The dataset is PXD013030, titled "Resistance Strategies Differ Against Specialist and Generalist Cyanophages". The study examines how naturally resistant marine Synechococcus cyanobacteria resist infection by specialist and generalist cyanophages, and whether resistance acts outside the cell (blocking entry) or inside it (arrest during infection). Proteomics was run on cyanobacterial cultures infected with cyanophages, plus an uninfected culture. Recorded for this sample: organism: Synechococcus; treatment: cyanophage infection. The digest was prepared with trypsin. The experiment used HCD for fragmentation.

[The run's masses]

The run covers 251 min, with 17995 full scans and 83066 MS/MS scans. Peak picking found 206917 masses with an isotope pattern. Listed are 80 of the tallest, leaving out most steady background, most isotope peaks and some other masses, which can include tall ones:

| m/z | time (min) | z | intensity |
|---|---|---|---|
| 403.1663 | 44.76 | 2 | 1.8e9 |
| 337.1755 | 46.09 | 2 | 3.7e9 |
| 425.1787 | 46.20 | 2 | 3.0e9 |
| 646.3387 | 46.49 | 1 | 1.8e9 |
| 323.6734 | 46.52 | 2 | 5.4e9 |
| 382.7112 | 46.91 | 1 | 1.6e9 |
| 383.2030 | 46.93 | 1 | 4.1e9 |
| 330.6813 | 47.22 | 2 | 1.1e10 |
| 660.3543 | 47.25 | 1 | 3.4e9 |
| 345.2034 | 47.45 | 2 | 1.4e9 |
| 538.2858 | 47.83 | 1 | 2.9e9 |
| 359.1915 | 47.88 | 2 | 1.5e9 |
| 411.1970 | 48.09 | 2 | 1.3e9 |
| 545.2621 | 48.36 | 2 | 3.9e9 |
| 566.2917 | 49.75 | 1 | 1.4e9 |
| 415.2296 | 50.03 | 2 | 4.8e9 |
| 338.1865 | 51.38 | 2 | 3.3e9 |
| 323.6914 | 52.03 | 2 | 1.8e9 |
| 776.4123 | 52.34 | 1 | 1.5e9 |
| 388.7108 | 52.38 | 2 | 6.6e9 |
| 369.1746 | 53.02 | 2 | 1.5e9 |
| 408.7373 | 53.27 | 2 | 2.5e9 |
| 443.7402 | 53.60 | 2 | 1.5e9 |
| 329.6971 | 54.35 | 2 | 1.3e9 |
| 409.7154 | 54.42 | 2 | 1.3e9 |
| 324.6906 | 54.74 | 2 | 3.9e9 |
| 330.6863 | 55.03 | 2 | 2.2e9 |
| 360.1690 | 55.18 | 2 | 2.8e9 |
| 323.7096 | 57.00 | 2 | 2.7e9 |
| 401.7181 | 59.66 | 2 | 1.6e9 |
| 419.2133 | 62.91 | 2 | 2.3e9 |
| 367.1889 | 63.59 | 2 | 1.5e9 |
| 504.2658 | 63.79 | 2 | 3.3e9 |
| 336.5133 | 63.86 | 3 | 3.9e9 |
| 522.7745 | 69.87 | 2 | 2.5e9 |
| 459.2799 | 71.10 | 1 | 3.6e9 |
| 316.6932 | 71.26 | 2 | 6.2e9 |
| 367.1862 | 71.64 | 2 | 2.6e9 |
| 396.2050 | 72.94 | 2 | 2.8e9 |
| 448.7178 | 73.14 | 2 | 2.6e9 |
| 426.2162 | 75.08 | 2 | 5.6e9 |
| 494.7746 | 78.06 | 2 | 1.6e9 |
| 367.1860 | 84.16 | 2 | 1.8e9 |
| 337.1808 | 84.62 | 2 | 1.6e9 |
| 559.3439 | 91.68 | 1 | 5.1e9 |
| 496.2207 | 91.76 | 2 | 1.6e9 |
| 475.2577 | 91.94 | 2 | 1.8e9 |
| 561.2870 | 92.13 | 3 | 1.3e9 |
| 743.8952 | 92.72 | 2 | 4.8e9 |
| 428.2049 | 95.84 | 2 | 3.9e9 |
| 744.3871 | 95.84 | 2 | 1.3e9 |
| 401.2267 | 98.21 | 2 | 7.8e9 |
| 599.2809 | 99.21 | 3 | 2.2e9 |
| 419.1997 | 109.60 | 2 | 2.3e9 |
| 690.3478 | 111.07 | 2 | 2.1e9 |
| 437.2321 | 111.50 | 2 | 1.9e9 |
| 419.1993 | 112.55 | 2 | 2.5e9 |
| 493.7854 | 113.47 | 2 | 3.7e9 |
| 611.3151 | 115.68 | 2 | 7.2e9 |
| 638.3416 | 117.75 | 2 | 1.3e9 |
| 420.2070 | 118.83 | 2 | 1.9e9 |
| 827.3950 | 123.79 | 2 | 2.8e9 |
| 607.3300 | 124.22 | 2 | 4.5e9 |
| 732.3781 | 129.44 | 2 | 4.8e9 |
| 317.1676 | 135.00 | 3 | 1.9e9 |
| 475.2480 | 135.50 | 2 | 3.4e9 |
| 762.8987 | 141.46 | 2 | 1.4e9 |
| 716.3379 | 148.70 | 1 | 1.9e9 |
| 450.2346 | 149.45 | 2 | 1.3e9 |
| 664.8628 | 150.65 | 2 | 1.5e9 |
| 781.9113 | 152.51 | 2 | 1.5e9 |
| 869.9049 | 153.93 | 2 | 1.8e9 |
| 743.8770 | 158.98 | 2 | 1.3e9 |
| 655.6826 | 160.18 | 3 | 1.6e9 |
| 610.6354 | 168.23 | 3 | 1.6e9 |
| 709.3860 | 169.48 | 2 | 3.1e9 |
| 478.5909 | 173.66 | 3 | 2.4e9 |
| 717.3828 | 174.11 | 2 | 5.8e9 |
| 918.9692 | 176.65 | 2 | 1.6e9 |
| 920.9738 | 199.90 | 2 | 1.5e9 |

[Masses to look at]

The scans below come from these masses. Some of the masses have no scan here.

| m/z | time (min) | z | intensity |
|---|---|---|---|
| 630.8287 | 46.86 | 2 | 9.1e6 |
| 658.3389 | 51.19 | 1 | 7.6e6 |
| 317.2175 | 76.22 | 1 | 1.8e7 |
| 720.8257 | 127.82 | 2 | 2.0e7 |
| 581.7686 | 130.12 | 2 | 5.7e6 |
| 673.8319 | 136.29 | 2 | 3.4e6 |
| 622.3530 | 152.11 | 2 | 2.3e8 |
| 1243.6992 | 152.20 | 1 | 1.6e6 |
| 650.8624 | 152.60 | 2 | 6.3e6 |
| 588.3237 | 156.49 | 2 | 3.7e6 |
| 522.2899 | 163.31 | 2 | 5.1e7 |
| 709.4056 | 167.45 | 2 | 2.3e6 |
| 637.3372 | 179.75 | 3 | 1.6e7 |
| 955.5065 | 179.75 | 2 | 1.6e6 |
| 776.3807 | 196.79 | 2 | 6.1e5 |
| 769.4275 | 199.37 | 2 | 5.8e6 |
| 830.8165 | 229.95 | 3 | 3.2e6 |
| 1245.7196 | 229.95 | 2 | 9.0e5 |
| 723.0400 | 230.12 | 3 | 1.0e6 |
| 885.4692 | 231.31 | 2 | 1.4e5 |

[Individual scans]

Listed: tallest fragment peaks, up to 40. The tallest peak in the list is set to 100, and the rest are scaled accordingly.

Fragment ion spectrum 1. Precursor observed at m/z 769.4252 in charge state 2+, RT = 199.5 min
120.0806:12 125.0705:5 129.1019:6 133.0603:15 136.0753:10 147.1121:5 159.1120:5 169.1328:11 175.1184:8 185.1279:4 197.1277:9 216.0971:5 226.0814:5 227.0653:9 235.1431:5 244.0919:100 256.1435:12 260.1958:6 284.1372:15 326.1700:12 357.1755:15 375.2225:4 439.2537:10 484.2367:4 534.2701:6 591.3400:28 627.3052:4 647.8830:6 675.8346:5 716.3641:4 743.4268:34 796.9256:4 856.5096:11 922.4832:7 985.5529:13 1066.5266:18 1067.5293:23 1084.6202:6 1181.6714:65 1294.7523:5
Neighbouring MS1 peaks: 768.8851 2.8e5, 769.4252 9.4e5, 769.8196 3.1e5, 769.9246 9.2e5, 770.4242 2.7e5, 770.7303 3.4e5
Explained peaks: 244.09 -> b2; 1181.67 -> y11; 743.43 -> y7; 591.34 -> y11(2+); 357.18 -> b3; 985.55 -> y9; 326.17 -> internal-PVE; 856.51 -> y8; 169.13 -> internal-PV-CO; 439.25 -> internal-LPVE; 227.07 -> b2-NH3; 197.13 -> internal-PV; 647.88 -> y12(2+); 129.10 -> y1-H2O; 1084.62 -> y10; 260.20 -> y2; 226.08 -> b2-H2O; 147.11 -> y1; 1294.75 -> y12; 216.10 -> a2; 484.24 -> internal-PTGID; 375.22 -> y3
Leading candidate: DQLPVELPTGIDLK (0.99)

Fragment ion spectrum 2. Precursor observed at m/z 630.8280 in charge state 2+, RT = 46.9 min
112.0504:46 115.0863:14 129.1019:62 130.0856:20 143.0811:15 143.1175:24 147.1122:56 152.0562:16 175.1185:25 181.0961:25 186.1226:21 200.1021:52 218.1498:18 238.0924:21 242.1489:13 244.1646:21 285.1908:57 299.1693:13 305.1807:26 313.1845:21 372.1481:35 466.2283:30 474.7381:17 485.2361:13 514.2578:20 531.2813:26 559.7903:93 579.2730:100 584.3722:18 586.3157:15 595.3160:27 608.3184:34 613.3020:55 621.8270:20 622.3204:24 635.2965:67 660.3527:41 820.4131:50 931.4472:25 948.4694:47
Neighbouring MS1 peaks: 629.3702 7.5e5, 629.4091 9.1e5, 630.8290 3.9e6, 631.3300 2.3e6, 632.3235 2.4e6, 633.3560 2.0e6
Explained peaks: 559.79 -> y11(2+); 635.30 -> y7; 129.10 -> y1-H2O; 285.19 -> a4; 147.11 -> y1; 200.10 -> b3; 820.41 -> y8; 948.47 -> y9; 466.23 -> y9-NH3(2+); 531.28 -> y10(2+); 305.18 -> y3; 931.45 -> y9-NH3; 622.32 -> precursor-NH3(2+); 313.18 -> b4; 130.09 -> y1-NH3; 621.83 -> precursor-H2O(2+); 218.15 -> y2; 474.74 -> y9(2+); 143.08 -> b2; 115.09 -> a2; 242.15 -> internal-IQ; 299.17 -> internal-GIQ
Leading candidate: AAGIQK[Carbamidomethyl]GSGESAK (0.75)

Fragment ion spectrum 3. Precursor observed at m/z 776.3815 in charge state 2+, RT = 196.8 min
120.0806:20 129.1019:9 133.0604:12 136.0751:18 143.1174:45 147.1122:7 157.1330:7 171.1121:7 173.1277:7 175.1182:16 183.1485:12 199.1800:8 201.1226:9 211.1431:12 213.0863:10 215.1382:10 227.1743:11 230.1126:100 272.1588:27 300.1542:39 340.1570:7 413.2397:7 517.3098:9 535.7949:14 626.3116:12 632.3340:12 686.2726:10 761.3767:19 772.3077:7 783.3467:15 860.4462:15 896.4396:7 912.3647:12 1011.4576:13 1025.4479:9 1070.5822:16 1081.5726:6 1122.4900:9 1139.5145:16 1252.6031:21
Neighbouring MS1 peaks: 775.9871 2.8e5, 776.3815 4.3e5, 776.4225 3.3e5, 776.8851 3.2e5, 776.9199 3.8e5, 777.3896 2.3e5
Explained peaks: 143.12 -> a1; 300.15 -> b2; 272.16 -> a2; 1252.60 -> y11; 120.08 -> Imm-F; 1139.51 -> y10; 783.35 -> y7; 1011.46 -> y9; 1122.49 -> y10-NH3; 129.10 -> y1-H2O; 147.11 -> y1; 413.24 -> b3; 896.44 -> y8; 171.11 -> b1
Leading candidate: [Carbamidomethyl]-LEIQDIADDFSTK (0.70); LE[Carbamidomethyl]IQDIADDFSTK (0.10)
Positional isomers that this scan does not fully resolve.

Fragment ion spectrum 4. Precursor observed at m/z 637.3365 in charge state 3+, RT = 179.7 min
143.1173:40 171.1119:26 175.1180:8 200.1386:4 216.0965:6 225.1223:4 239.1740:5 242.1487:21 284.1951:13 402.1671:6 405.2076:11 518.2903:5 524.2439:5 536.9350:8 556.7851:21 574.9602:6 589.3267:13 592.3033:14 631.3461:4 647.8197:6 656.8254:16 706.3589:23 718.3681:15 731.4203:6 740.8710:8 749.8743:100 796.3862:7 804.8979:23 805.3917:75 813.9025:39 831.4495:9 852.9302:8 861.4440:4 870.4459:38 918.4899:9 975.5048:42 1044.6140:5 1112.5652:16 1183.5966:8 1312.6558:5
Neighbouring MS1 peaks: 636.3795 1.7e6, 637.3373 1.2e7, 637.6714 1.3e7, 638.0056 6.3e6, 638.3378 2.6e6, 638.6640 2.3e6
Explained peaks: 749.87 -> y14(2+); 805.39 -> y15-NH3(2+); 975.50 -> y9; 143.12 -> a2; 813.90 -> y15(2+); 870.45 -> y16(2+); 171.11 -> b2; 706.36 -> y13(2+); 804.90 -> y15-H2O(2+); 242.15 -> internal-LQ; 556.79 -> y10(2+); 1112.57 -> y10; 656.83 -> y12(2+); 718.37 -> y6; 592.30 -> y11(2+); 589.33 -> y5; 284.20 -> b3; 405.21 -> y3; 918.49 -> y8; 831.45 -> y7; 740.87 -> y14-H2O(2+); 1183.60 -> y11; 175.12 -> y1; 647.82 -> y12-H2O(2+); 216.10 -> internal-QS; 518.29 -> y4; 861.44 -> y16-H2O(2+)
Leading candidate: GLLQSVEAHGSIEAITER (0.99)

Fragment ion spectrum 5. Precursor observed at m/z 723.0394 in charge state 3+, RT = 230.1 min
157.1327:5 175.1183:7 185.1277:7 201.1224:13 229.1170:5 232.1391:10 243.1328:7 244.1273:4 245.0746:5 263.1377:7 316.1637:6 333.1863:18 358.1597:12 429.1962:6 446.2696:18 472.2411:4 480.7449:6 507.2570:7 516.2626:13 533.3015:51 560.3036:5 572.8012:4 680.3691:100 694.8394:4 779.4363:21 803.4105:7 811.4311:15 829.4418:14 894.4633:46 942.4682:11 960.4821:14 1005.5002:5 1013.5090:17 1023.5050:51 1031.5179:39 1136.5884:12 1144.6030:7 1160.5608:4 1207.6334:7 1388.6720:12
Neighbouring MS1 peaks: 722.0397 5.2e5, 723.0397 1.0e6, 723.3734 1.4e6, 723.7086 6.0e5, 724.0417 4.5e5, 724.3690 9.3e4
Explained peaks: 680.37 -> y6; 1023.51 -> y9; 533.30 -> y5; 894.46 -> y8; 1031.52 -> b9; 779.44 -> y7; 446.27 -> y4; 333.19 -> y3; 1013.51 -> b9-H2O; 811.43 -> b7-H2O; 829.44 -> b7; 960.48 -> b8; 516.26 -> b9(2+); 201.12 -> a2; 1388.67 -> b12; 358.16 -> internal-IED; 1136.59 -> y10; 942.47 -> b8-H2O; 232.14 -> y2; 175.12 -> y1; 1144.60 -> b10; 1207.63 -> y11; 243.13 -> internal-IE; 507.26 -> b9-H2O(2+); 185.13 -> internal-AI; 480.74 -> b8(2+); 429.20 -> internal-AIED; 316.16 -> y3-NH3; 157.13 -> internal-AI-CO; 1005.50 -> y9-H2O; 229.12 -> b2; 245.07 -> internal-ED; 244.13 -> internal-DK; 472.24 -> b4; 694.84 -> b12(2+); 572.80 -> b10(2+)
Leading candidate: EVDKPFLMAIEDVFSITGR (0.99)

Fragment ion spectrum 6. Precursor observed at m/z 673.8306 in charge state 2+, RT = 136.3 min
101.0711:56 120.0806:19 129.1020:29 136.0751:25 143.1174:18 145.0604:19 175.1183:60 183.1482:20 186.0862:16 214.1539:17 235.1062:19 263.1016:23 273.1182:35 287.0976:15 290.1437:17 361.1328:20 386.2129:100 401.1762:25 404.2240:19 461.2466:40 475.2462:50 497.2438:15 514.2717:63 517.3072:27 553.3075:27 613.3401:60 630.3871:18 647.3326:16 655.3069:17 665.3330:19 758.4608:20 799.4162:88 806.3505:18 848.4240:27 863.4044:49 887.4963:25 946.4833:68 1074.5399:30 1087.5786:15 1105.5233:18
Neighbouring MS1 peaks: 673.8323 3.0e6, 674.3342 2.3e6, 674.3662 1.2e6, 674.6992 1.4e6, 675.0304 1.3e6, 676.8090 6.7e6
Explained peaks: 386.21 -> y3; 799.42 -> y6; 946.48 -> y7; 514.27 -> y4; 175.12 -> y1; 613.34 -> y5; 101.07 -> Imm-Q; 273.12 -> b3; 1074.54 -> y8; 401.18 -> b4; 145.06 -> b2; 120.08 -> Imm-F; 186.09 -> internal-GQ; 497.24 -> y4-NH3
Leading candidate: SGQQFWVQPNR (0.99)

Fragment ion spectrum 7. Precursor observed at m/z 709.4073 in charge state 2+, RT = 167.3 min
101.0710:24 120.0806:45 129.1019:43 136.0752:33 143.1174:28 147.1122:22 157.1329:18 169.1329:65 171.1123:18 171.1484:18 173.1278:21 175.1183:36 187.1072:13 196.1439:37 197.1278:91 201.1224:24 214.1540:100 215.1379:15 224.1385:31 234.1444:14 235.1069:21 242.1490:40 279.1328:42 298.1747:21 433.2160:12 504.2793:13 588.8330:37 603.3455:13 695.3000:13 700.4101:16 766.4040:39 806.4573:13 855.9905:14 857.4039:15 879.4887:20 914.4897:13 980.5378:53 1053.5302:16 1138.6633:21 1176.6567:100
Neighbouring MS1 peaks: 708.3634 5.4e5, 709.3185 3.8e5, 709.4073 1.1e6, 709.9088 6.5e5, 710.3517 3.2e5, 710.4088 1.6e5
Explained peaks: 1176.66 -> y10; 214.15 -> a2; 197.13 -> internal-PV; 169.13 -> internal-PV-CO; 980.54 -> y8; 129.10 -> y1-H2O; 242.15 -> b2; 766.40 -> y6; 588.83 -> y10(2+); 136.08 -> Imm-Y; 224.14 -> b2-H2O; 201.12 -> internal-VT; 101.07 -> a1; 147.11 -> y1; 298.17 -> internal-PVT; 173.13 -> internal-VT-CO; 879.49 -> y7; 215.14 -> internal-TL; 234.14 -> y2; 603.35 -> y5
Leading candidate: QLPVTLYQIQSK (0.99)

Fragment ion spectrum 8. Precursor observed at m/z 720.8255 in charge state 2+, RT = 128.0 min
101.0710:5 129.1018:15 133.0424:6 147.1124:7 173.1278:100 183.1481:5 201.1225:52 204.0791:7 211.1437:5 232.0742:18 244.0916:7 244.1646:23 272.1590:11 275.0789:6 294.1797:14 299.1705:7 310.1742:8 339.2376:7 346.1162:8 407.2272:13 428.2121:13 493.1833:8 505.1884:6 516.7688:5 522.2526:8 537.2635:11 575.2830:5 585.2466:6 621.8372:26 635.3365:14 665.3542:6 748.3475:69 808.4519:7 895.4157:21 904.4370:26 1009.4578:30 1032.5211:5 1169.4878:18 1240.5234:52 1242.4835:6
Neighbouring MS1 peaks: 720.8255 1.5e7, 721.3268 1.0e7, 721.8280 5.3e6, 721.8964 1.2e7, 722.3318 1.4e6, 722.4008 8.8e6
Explained peaks: 173.13 -> a2; 748.35 -> y6; 201.12 -> b2; 1240.52 -> y10; 1009.46 -> y8; 244.16 -> y2; 895.42 -> y7; 1169.49 -> y9; 232.07 -> internal-AC[Carbamidomethyl]; 129.10 -> y1-H2O; 407.23 -> y3; 272.16 -> b3; 493.18 -> internal-AC[Carbamidomethyl]NF; 522.25 -> y4; 346.12 -> internal-AC[Carbamidomethyl]N; 204.08 -> internal-AC[Carbamidomethyl]-CO; 147.11 -> y1; 505.19 -> internal-PEDY; 275.08 -> internal-C[Carbamidomethyl]N; 585.25 -> y9(2+); 133.04 -> Imm-C(cam)
Leading candidate: TVAC[Carbamidomethyl]NFPEDYPK (0.99)

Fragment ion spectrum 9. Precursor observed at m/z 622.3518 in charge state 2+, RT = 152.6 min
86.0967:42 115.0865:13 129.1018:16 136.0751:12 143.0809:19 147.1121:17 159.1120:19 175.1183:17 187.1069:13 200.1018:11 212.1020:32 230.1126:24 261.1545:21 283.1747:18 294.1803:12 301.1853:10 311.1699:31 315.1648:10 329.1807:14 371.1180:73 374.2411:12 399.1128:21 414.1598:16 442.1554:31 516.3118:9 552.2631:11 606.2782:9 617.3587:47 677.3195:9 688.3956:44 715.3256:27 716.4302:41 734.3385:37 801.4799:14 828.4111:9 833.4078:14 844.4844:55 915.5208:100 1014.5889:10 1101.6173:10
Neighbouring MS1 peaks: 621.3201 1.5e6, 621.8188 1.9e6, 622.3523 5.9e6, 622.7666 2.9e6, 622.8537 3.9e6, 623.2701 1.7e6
Explained peaks: 915.52 -> y8; 844.48 -> y7; 617.36 -> y5; 86.10 -> Imm-L/I; 716.43 -> y6; 212.10 -> b3-H2O; 311.17 -> b4-H2O; 230.11 -> b3; 143.08 -> b2; 159.11 -> internal-SV-CO; 175.12 -> y1; 329.18 -> b4; 187.11 -> internal-SV; 115.09 -> a2; 200.10 -> internal-AQ; 301.19 -> a4; 1014.59 -> y9; 1101.62 -> y10; 516.31 -> y4
Leading candidate: AASVAQVTEVLR (0.99)

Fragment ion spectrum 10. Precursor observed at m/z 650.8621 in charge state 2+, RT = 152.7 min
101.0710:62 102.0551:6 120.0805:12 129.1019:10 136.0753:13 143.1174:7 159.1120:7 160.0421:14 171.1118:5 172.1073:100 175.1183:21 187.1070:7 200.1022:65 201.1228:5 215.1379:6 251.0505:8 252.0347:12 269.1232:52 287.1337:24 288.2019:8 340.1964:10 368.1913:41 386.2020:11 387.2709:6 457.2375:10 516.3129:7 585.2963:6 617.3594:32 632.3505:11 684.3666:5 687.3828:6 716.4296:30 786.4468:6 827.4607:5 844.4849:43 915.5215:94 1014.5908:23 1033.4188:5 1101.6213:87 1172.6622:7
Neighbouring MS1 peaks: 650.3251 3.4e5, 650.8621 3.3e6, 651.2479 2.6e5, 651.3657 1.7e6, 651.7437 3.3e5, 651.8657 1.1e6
Compared with scan 9, this peptide measures about 57.02 Da heavier. Shared peaks include that scan's y1, y4, y5, y6, y7, y8, y9 and y10. Shifted by that mass: that scan's b2 to 200.10, b3 to 287.13, b4 to 386.20.
Explained peaks: 172.11 -> a2; 915.52 -> y8; 1101.62 -> y10; 200.10 -> b2; 101.07 -> a1; 269.12 -> b3-H2O; 844.48 -> y7; 368.19 -> b4-H2O; 617.36 -> y5; 716.43 -> y6; 287.13 -> b3; 1014.59 -> y9; 175.12 -> y1; 386.20 -> b4; 457.24 -> b5; 288.20 -> y2; 516.31 -> y4; 143.12 -> internal-VA-CO; 159.11 -> internal-SV-CO; 187.11 -> internal-SV; 1172.66 -> y11; 387.27 -> y3; 102.06 -> Imm-E; 585.30 -> b6; 201.12 -> internal-VT; 171.11 -> internal-VA; 684.37 -> b7; 827.46 -> y7-NH3
Leading candidate: [Carbamidomethyl]-AASVAQVTEVLR (0.85)

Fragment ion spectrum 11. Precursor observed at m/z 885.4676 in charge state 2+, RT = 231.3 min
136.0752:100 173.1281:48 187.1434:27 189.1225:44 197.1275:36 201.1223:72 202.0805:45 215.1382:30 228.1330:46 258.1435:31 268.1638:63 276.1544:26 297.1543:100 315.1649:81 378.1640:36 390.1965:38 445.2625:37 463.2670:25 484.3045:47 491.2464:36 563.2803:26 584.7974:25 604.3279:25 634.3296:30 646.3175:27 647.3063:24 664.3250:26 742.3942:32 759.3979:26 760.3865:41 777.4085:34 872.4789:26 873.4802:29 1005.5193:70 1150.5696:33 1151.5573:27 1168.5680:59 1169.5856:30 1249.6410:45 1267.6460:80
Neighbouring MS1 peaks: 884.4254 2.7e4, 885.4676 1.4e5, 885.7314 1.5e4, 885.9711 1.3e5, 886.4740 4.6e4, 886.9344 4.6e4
Explained peaks: 297.15 -> internal-INS-H2O; 136.08 -> Imm-Y; 315.16 -> internal-INS; 1267.65 -> b11; 201.12 -> internal-SL; 1005.52 -> b9; 268.16 -> b3-H2O; 173.13 -> internal-SL-CO; 228.13 -> internal-IN; 202.08 -> internal-NS; 1249.64 -> b11-H2O; 189.12 -> y2; 760.39 -> b7-NH3; 390.20 -> y4; 491.25 -> internal-LDYV; 378.16 -> internal-DYV; 197.13 -> b2-H2O; 777.41 -> b7; 1150.57 -> b10-H2O; 258.14 -> y3-H2O; 215.14 -> b2; 646.32 -> b6-H2O; 187.14 -> a2; 1151.56 -> b10-NH3; 276.15 -> y3; 563.28 -> b5; 664.33 -> b6; 759.40 -> b7-H2O; 872.48 -> b8-H2O; 647.31 -> b6-NH3
Leading candidate: LTAYNTLLDYVINSLG (0.99)

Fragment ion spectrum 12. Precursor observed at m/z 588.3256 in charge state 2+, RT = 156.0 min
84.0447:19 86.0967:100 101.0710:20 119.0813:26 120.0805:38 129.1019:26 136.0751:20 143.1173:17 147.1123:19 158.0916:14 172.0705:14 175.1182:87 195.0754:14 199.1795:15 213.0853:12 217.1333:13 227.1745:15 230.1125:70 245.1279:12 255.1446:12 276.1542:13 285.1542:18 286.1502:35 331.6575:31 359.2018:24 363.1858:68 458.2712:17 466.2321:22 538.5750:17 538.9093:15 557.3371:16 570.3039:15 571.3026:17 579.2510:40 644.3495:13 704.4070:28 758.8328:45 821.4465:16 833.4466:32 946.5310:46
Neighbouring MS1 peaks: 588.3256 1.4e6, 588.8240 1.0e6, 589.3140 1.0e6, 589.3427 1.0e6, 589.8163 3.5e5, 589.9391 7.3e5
Explained peaks: 86.10 -> Imm-L/I; 175.12 -> y1; 230.11 -> b2; 946.53 -> y8; 120.08 -> Imm-F; 833.45 -> y7; 704.41 -> y6; 359.20 -> y3; 101.07 -> Imm-Q; 84.04 -> Imm-E-H2O; 458.27 -> y4; 557.34 -> y5; 158.09 -> y1-NH3; 213.09 -> b2-NH3
Leading candidate: TQLEFVVPSR (0.99)

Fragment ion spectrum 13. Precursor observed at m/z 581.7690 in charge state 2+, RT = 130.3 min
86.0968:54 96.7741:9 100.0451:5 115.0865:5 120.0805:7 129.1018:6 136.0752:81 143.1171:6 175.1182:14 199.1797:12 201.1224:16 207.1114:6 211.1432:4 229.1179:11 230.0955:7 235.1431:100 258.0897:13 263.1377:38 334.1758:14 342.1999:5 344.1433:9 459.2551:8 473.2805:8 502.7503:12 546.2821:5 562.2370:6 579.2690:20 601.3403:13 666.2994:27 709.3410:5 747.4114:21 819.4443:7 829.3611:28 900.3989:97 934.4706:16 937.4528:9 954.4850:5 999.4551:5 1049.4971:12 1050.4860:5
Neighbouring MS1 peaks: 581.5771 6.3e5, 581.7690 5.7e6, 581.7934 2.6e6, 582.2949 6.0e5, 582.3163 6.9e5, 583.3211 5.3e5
Explained peaks: 235.14 -> a2; 900.40 -> y7; 136.08 -> Imm-Y; 263.14 -> b2; 829.36 -> y6; 666.30 -> y5; 579.27 -> y4; 334.18 -> b3; 175.12 -> y1; 258.09 -> internal-PC[Carbamidomethyl]; 120.08 -> Imm-F; 230.10 -> internal-PC[Carbamidomethyl]-CO; 562.24 -> y4-NH3
Leading candidate: YVAYSPC[Carbamidomethyl]FR (0.99)

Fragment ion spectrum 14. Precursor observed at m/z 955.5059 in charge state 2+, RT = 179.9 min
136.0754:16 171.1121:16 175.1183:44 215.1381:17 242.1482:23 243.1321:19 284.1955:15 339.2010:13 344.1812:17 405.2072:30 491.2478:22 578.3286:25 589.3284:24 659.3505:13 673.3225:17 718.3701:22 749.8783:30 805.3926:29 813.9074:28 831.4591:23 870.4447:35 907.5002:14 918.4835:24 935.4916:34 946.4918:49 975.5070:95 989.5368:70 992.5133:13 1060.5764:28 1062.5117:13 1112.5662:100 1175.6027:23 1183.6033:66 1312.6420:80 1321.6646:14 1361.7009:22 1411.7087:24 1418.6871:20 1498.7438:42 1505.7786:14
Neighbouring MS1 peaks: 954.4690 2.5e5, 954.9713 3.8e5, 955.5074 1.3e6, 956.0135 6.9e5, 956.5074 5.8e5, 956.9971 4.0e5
Same neutral mass as scan 4, at another charge and at about the same time. Recurring here: scan 4's y7, y8, y9, y10, y11, y14(2+), y15(2+) and y16(2+).
Explained peaks: 1112.57 -> y10; 975.51 -> y9; 1312.64 -> y12; 1183.60 -> y11; 946.49 -> precursor-H2O(2+); 175.12 -> y1; 1498.74 -> y14; 870.44 -> y16(2+); 935.49 -> b9; 405.21 -> y3; 749.88 -> y14(2+); 805.39 -> y15-NH3(2+); 813.91 -> y15(2+); 918.48 -> y8; 589.33 -> y5; 1411.71 -> y13; 1175.60 -> b12-NH3; 242.15 -> internal-LQ; 831.46 -> y7; 718.37 -> y6; 243.13 -> internal-IE; 344.18 -> internal-ITE; 215.14 -> internal-IT; 171.11 -> b2; 284.20 -> b3; 907.50 -> a9; 1505.78 -> b15; 1321.66 -> b13; 992.51 -> b10; 1062.51 -> b11-NH3
Leading candidate: GLLQSVEAHGSIEAITER (0.90)

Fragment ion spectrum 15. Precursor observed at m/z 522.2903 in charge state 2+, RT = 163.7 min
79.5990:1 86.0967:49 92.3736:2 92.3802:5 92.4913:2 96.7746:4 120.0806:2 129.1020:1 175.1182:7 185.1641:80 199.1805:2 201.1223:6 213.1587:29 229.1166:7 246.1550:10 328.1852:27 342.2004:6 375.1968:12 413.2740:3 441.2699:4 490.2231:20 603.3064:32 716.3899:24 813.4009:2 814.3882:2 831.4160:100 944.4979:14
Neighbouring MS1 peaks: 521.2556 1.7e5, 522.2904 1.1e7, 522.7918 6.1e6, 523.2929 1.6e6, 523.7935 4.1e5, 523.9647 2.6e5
Explained peaks: 831.42 -> y7; 185.16 -> a2; 86.10 -> Imm-L/I; 603.31 -> y5; 213.16 -> b2; 328.19 -> b3; 716.39 -> y6; 490.22 -> y4; 944.50 -> y8; 375.20 -> y3; 246.16 -> y2; 229.12 -> internal-LD; 175.12 -> y1; 201.12 -> internal-LD-CO; 342.20 -> internal-LDL; 441.27 -> b4; 413.27 -> a4; 814.39 -> y7-NH3; 813.40 -> y7-H2O
Leading candidate: VLDLLDEAR (0.70); VIDLLDEAR (0.25)
Leucine and isoleucine cannot be told apart here.

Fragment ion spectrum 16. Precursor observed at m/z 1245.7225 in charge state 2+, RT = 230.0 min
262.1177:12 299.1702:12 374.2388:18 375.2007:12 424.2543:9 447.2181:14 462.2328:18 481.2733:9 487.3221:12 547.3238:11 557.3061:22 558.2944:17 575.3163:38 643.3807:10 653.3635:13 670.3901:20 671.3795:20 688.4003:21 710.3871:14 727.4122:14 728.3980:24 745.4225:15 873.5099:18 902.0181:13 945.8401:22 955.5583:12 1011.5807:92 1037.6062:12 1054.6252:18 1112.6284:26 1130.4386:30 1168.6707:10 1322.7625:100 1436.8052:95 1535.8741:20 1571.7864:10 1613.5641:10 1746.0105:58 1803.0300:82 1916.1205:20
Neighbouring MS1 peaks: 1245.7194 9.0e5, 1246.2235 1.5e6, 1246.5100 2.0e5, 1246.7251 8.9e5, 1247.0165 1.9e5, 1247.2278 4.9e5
Explained peaks: 1322.76 -> y13; 1436.81 -> y14; 1011.58 -> y10; 1803.03 -> y18; 1746.01 -> y17; 575.32 -> b5; 1112.63 -> y11; 728.40 -> b7-NH3; 557.31 -> b5-H2O; 688.40 -> b6; 670.39 -> b6-H2O; 1916.12 -> y19; 1535.87 -> y15; 671.38 -> b6-NH3; 1054.63 -> b10; 374.24 -> y4; 873.51 -> y17(2+); 462.23 -> b4; 558.29 -> b5-NH3; 745.42 -> b7; 727.41 -> b7-H2O; 710.39 -> y14-NH3(2+); 902.02 -> y18(2+); 1037.61 -> b10-NH3; 262.12 -> internal-FN; 299.17 -> internal-AQV; 955.56 -> b9; 375.20 -> internal-FNL; 487.32 -> y5; 547.32 -> a5; 1168.67 -> b11; 424.25 -> internal-PLVN
Leading candidate: TVFNLLGPLVNPLTPEAQVLGVAK (0.90)

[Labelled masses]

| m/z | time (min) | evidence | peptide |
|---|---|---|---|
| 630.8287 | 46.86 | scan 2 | AAGIQK[Carbamidomethyl]GSGESAK (uncertain) |
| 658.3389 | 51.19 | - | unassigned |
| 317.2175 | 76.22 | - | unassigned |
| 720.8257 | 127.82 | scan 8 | TVAC[Carbamidomethyl]NFPEDYPK |
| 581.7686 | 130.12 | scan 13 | YVAYSPC[Carbamidomethyl]FR |
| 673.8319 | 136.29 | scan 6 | SGQQFWVQPNR |
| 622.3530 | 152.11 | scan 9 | AASVAQVTEVLR |
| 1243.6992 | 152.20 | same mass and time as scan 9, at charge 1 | AASVAQVTEVLR |
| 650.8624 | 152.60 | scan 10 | [Carbamidomethyl]-AASVAQVTEVLR |
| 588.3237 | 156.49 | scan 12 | TQLEFVVPSR |
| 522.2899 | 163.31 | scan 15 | VLDLLDEAR (I or L uncertain) |
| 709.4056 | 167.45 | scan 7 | QLPVTLYQIQSK |
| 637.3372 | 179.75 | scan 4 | GLLQSVEAHGSIEAITER |
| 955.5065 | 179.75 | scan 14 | GLLQSVEAHGSIEAITER |
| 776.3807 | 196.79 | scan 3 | [Carbamidomethyl]-LEIQDIADDFSTK (site uncertain) |
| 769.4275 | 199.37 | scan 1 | DQLPVELPTGIDLK |
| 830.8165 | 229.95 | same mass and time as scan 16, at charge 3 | TVFNLLGPLVNPLTPEAQVLGVAK |
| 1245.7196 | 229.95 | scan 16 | TVFNLLGPLVNPLTPEAQVLGVAK |
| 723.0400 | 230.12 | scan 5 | EVDKPFLMAIEDVFSITGR |
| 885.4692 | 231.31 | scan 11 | LTAYNTLLDYVINSLG |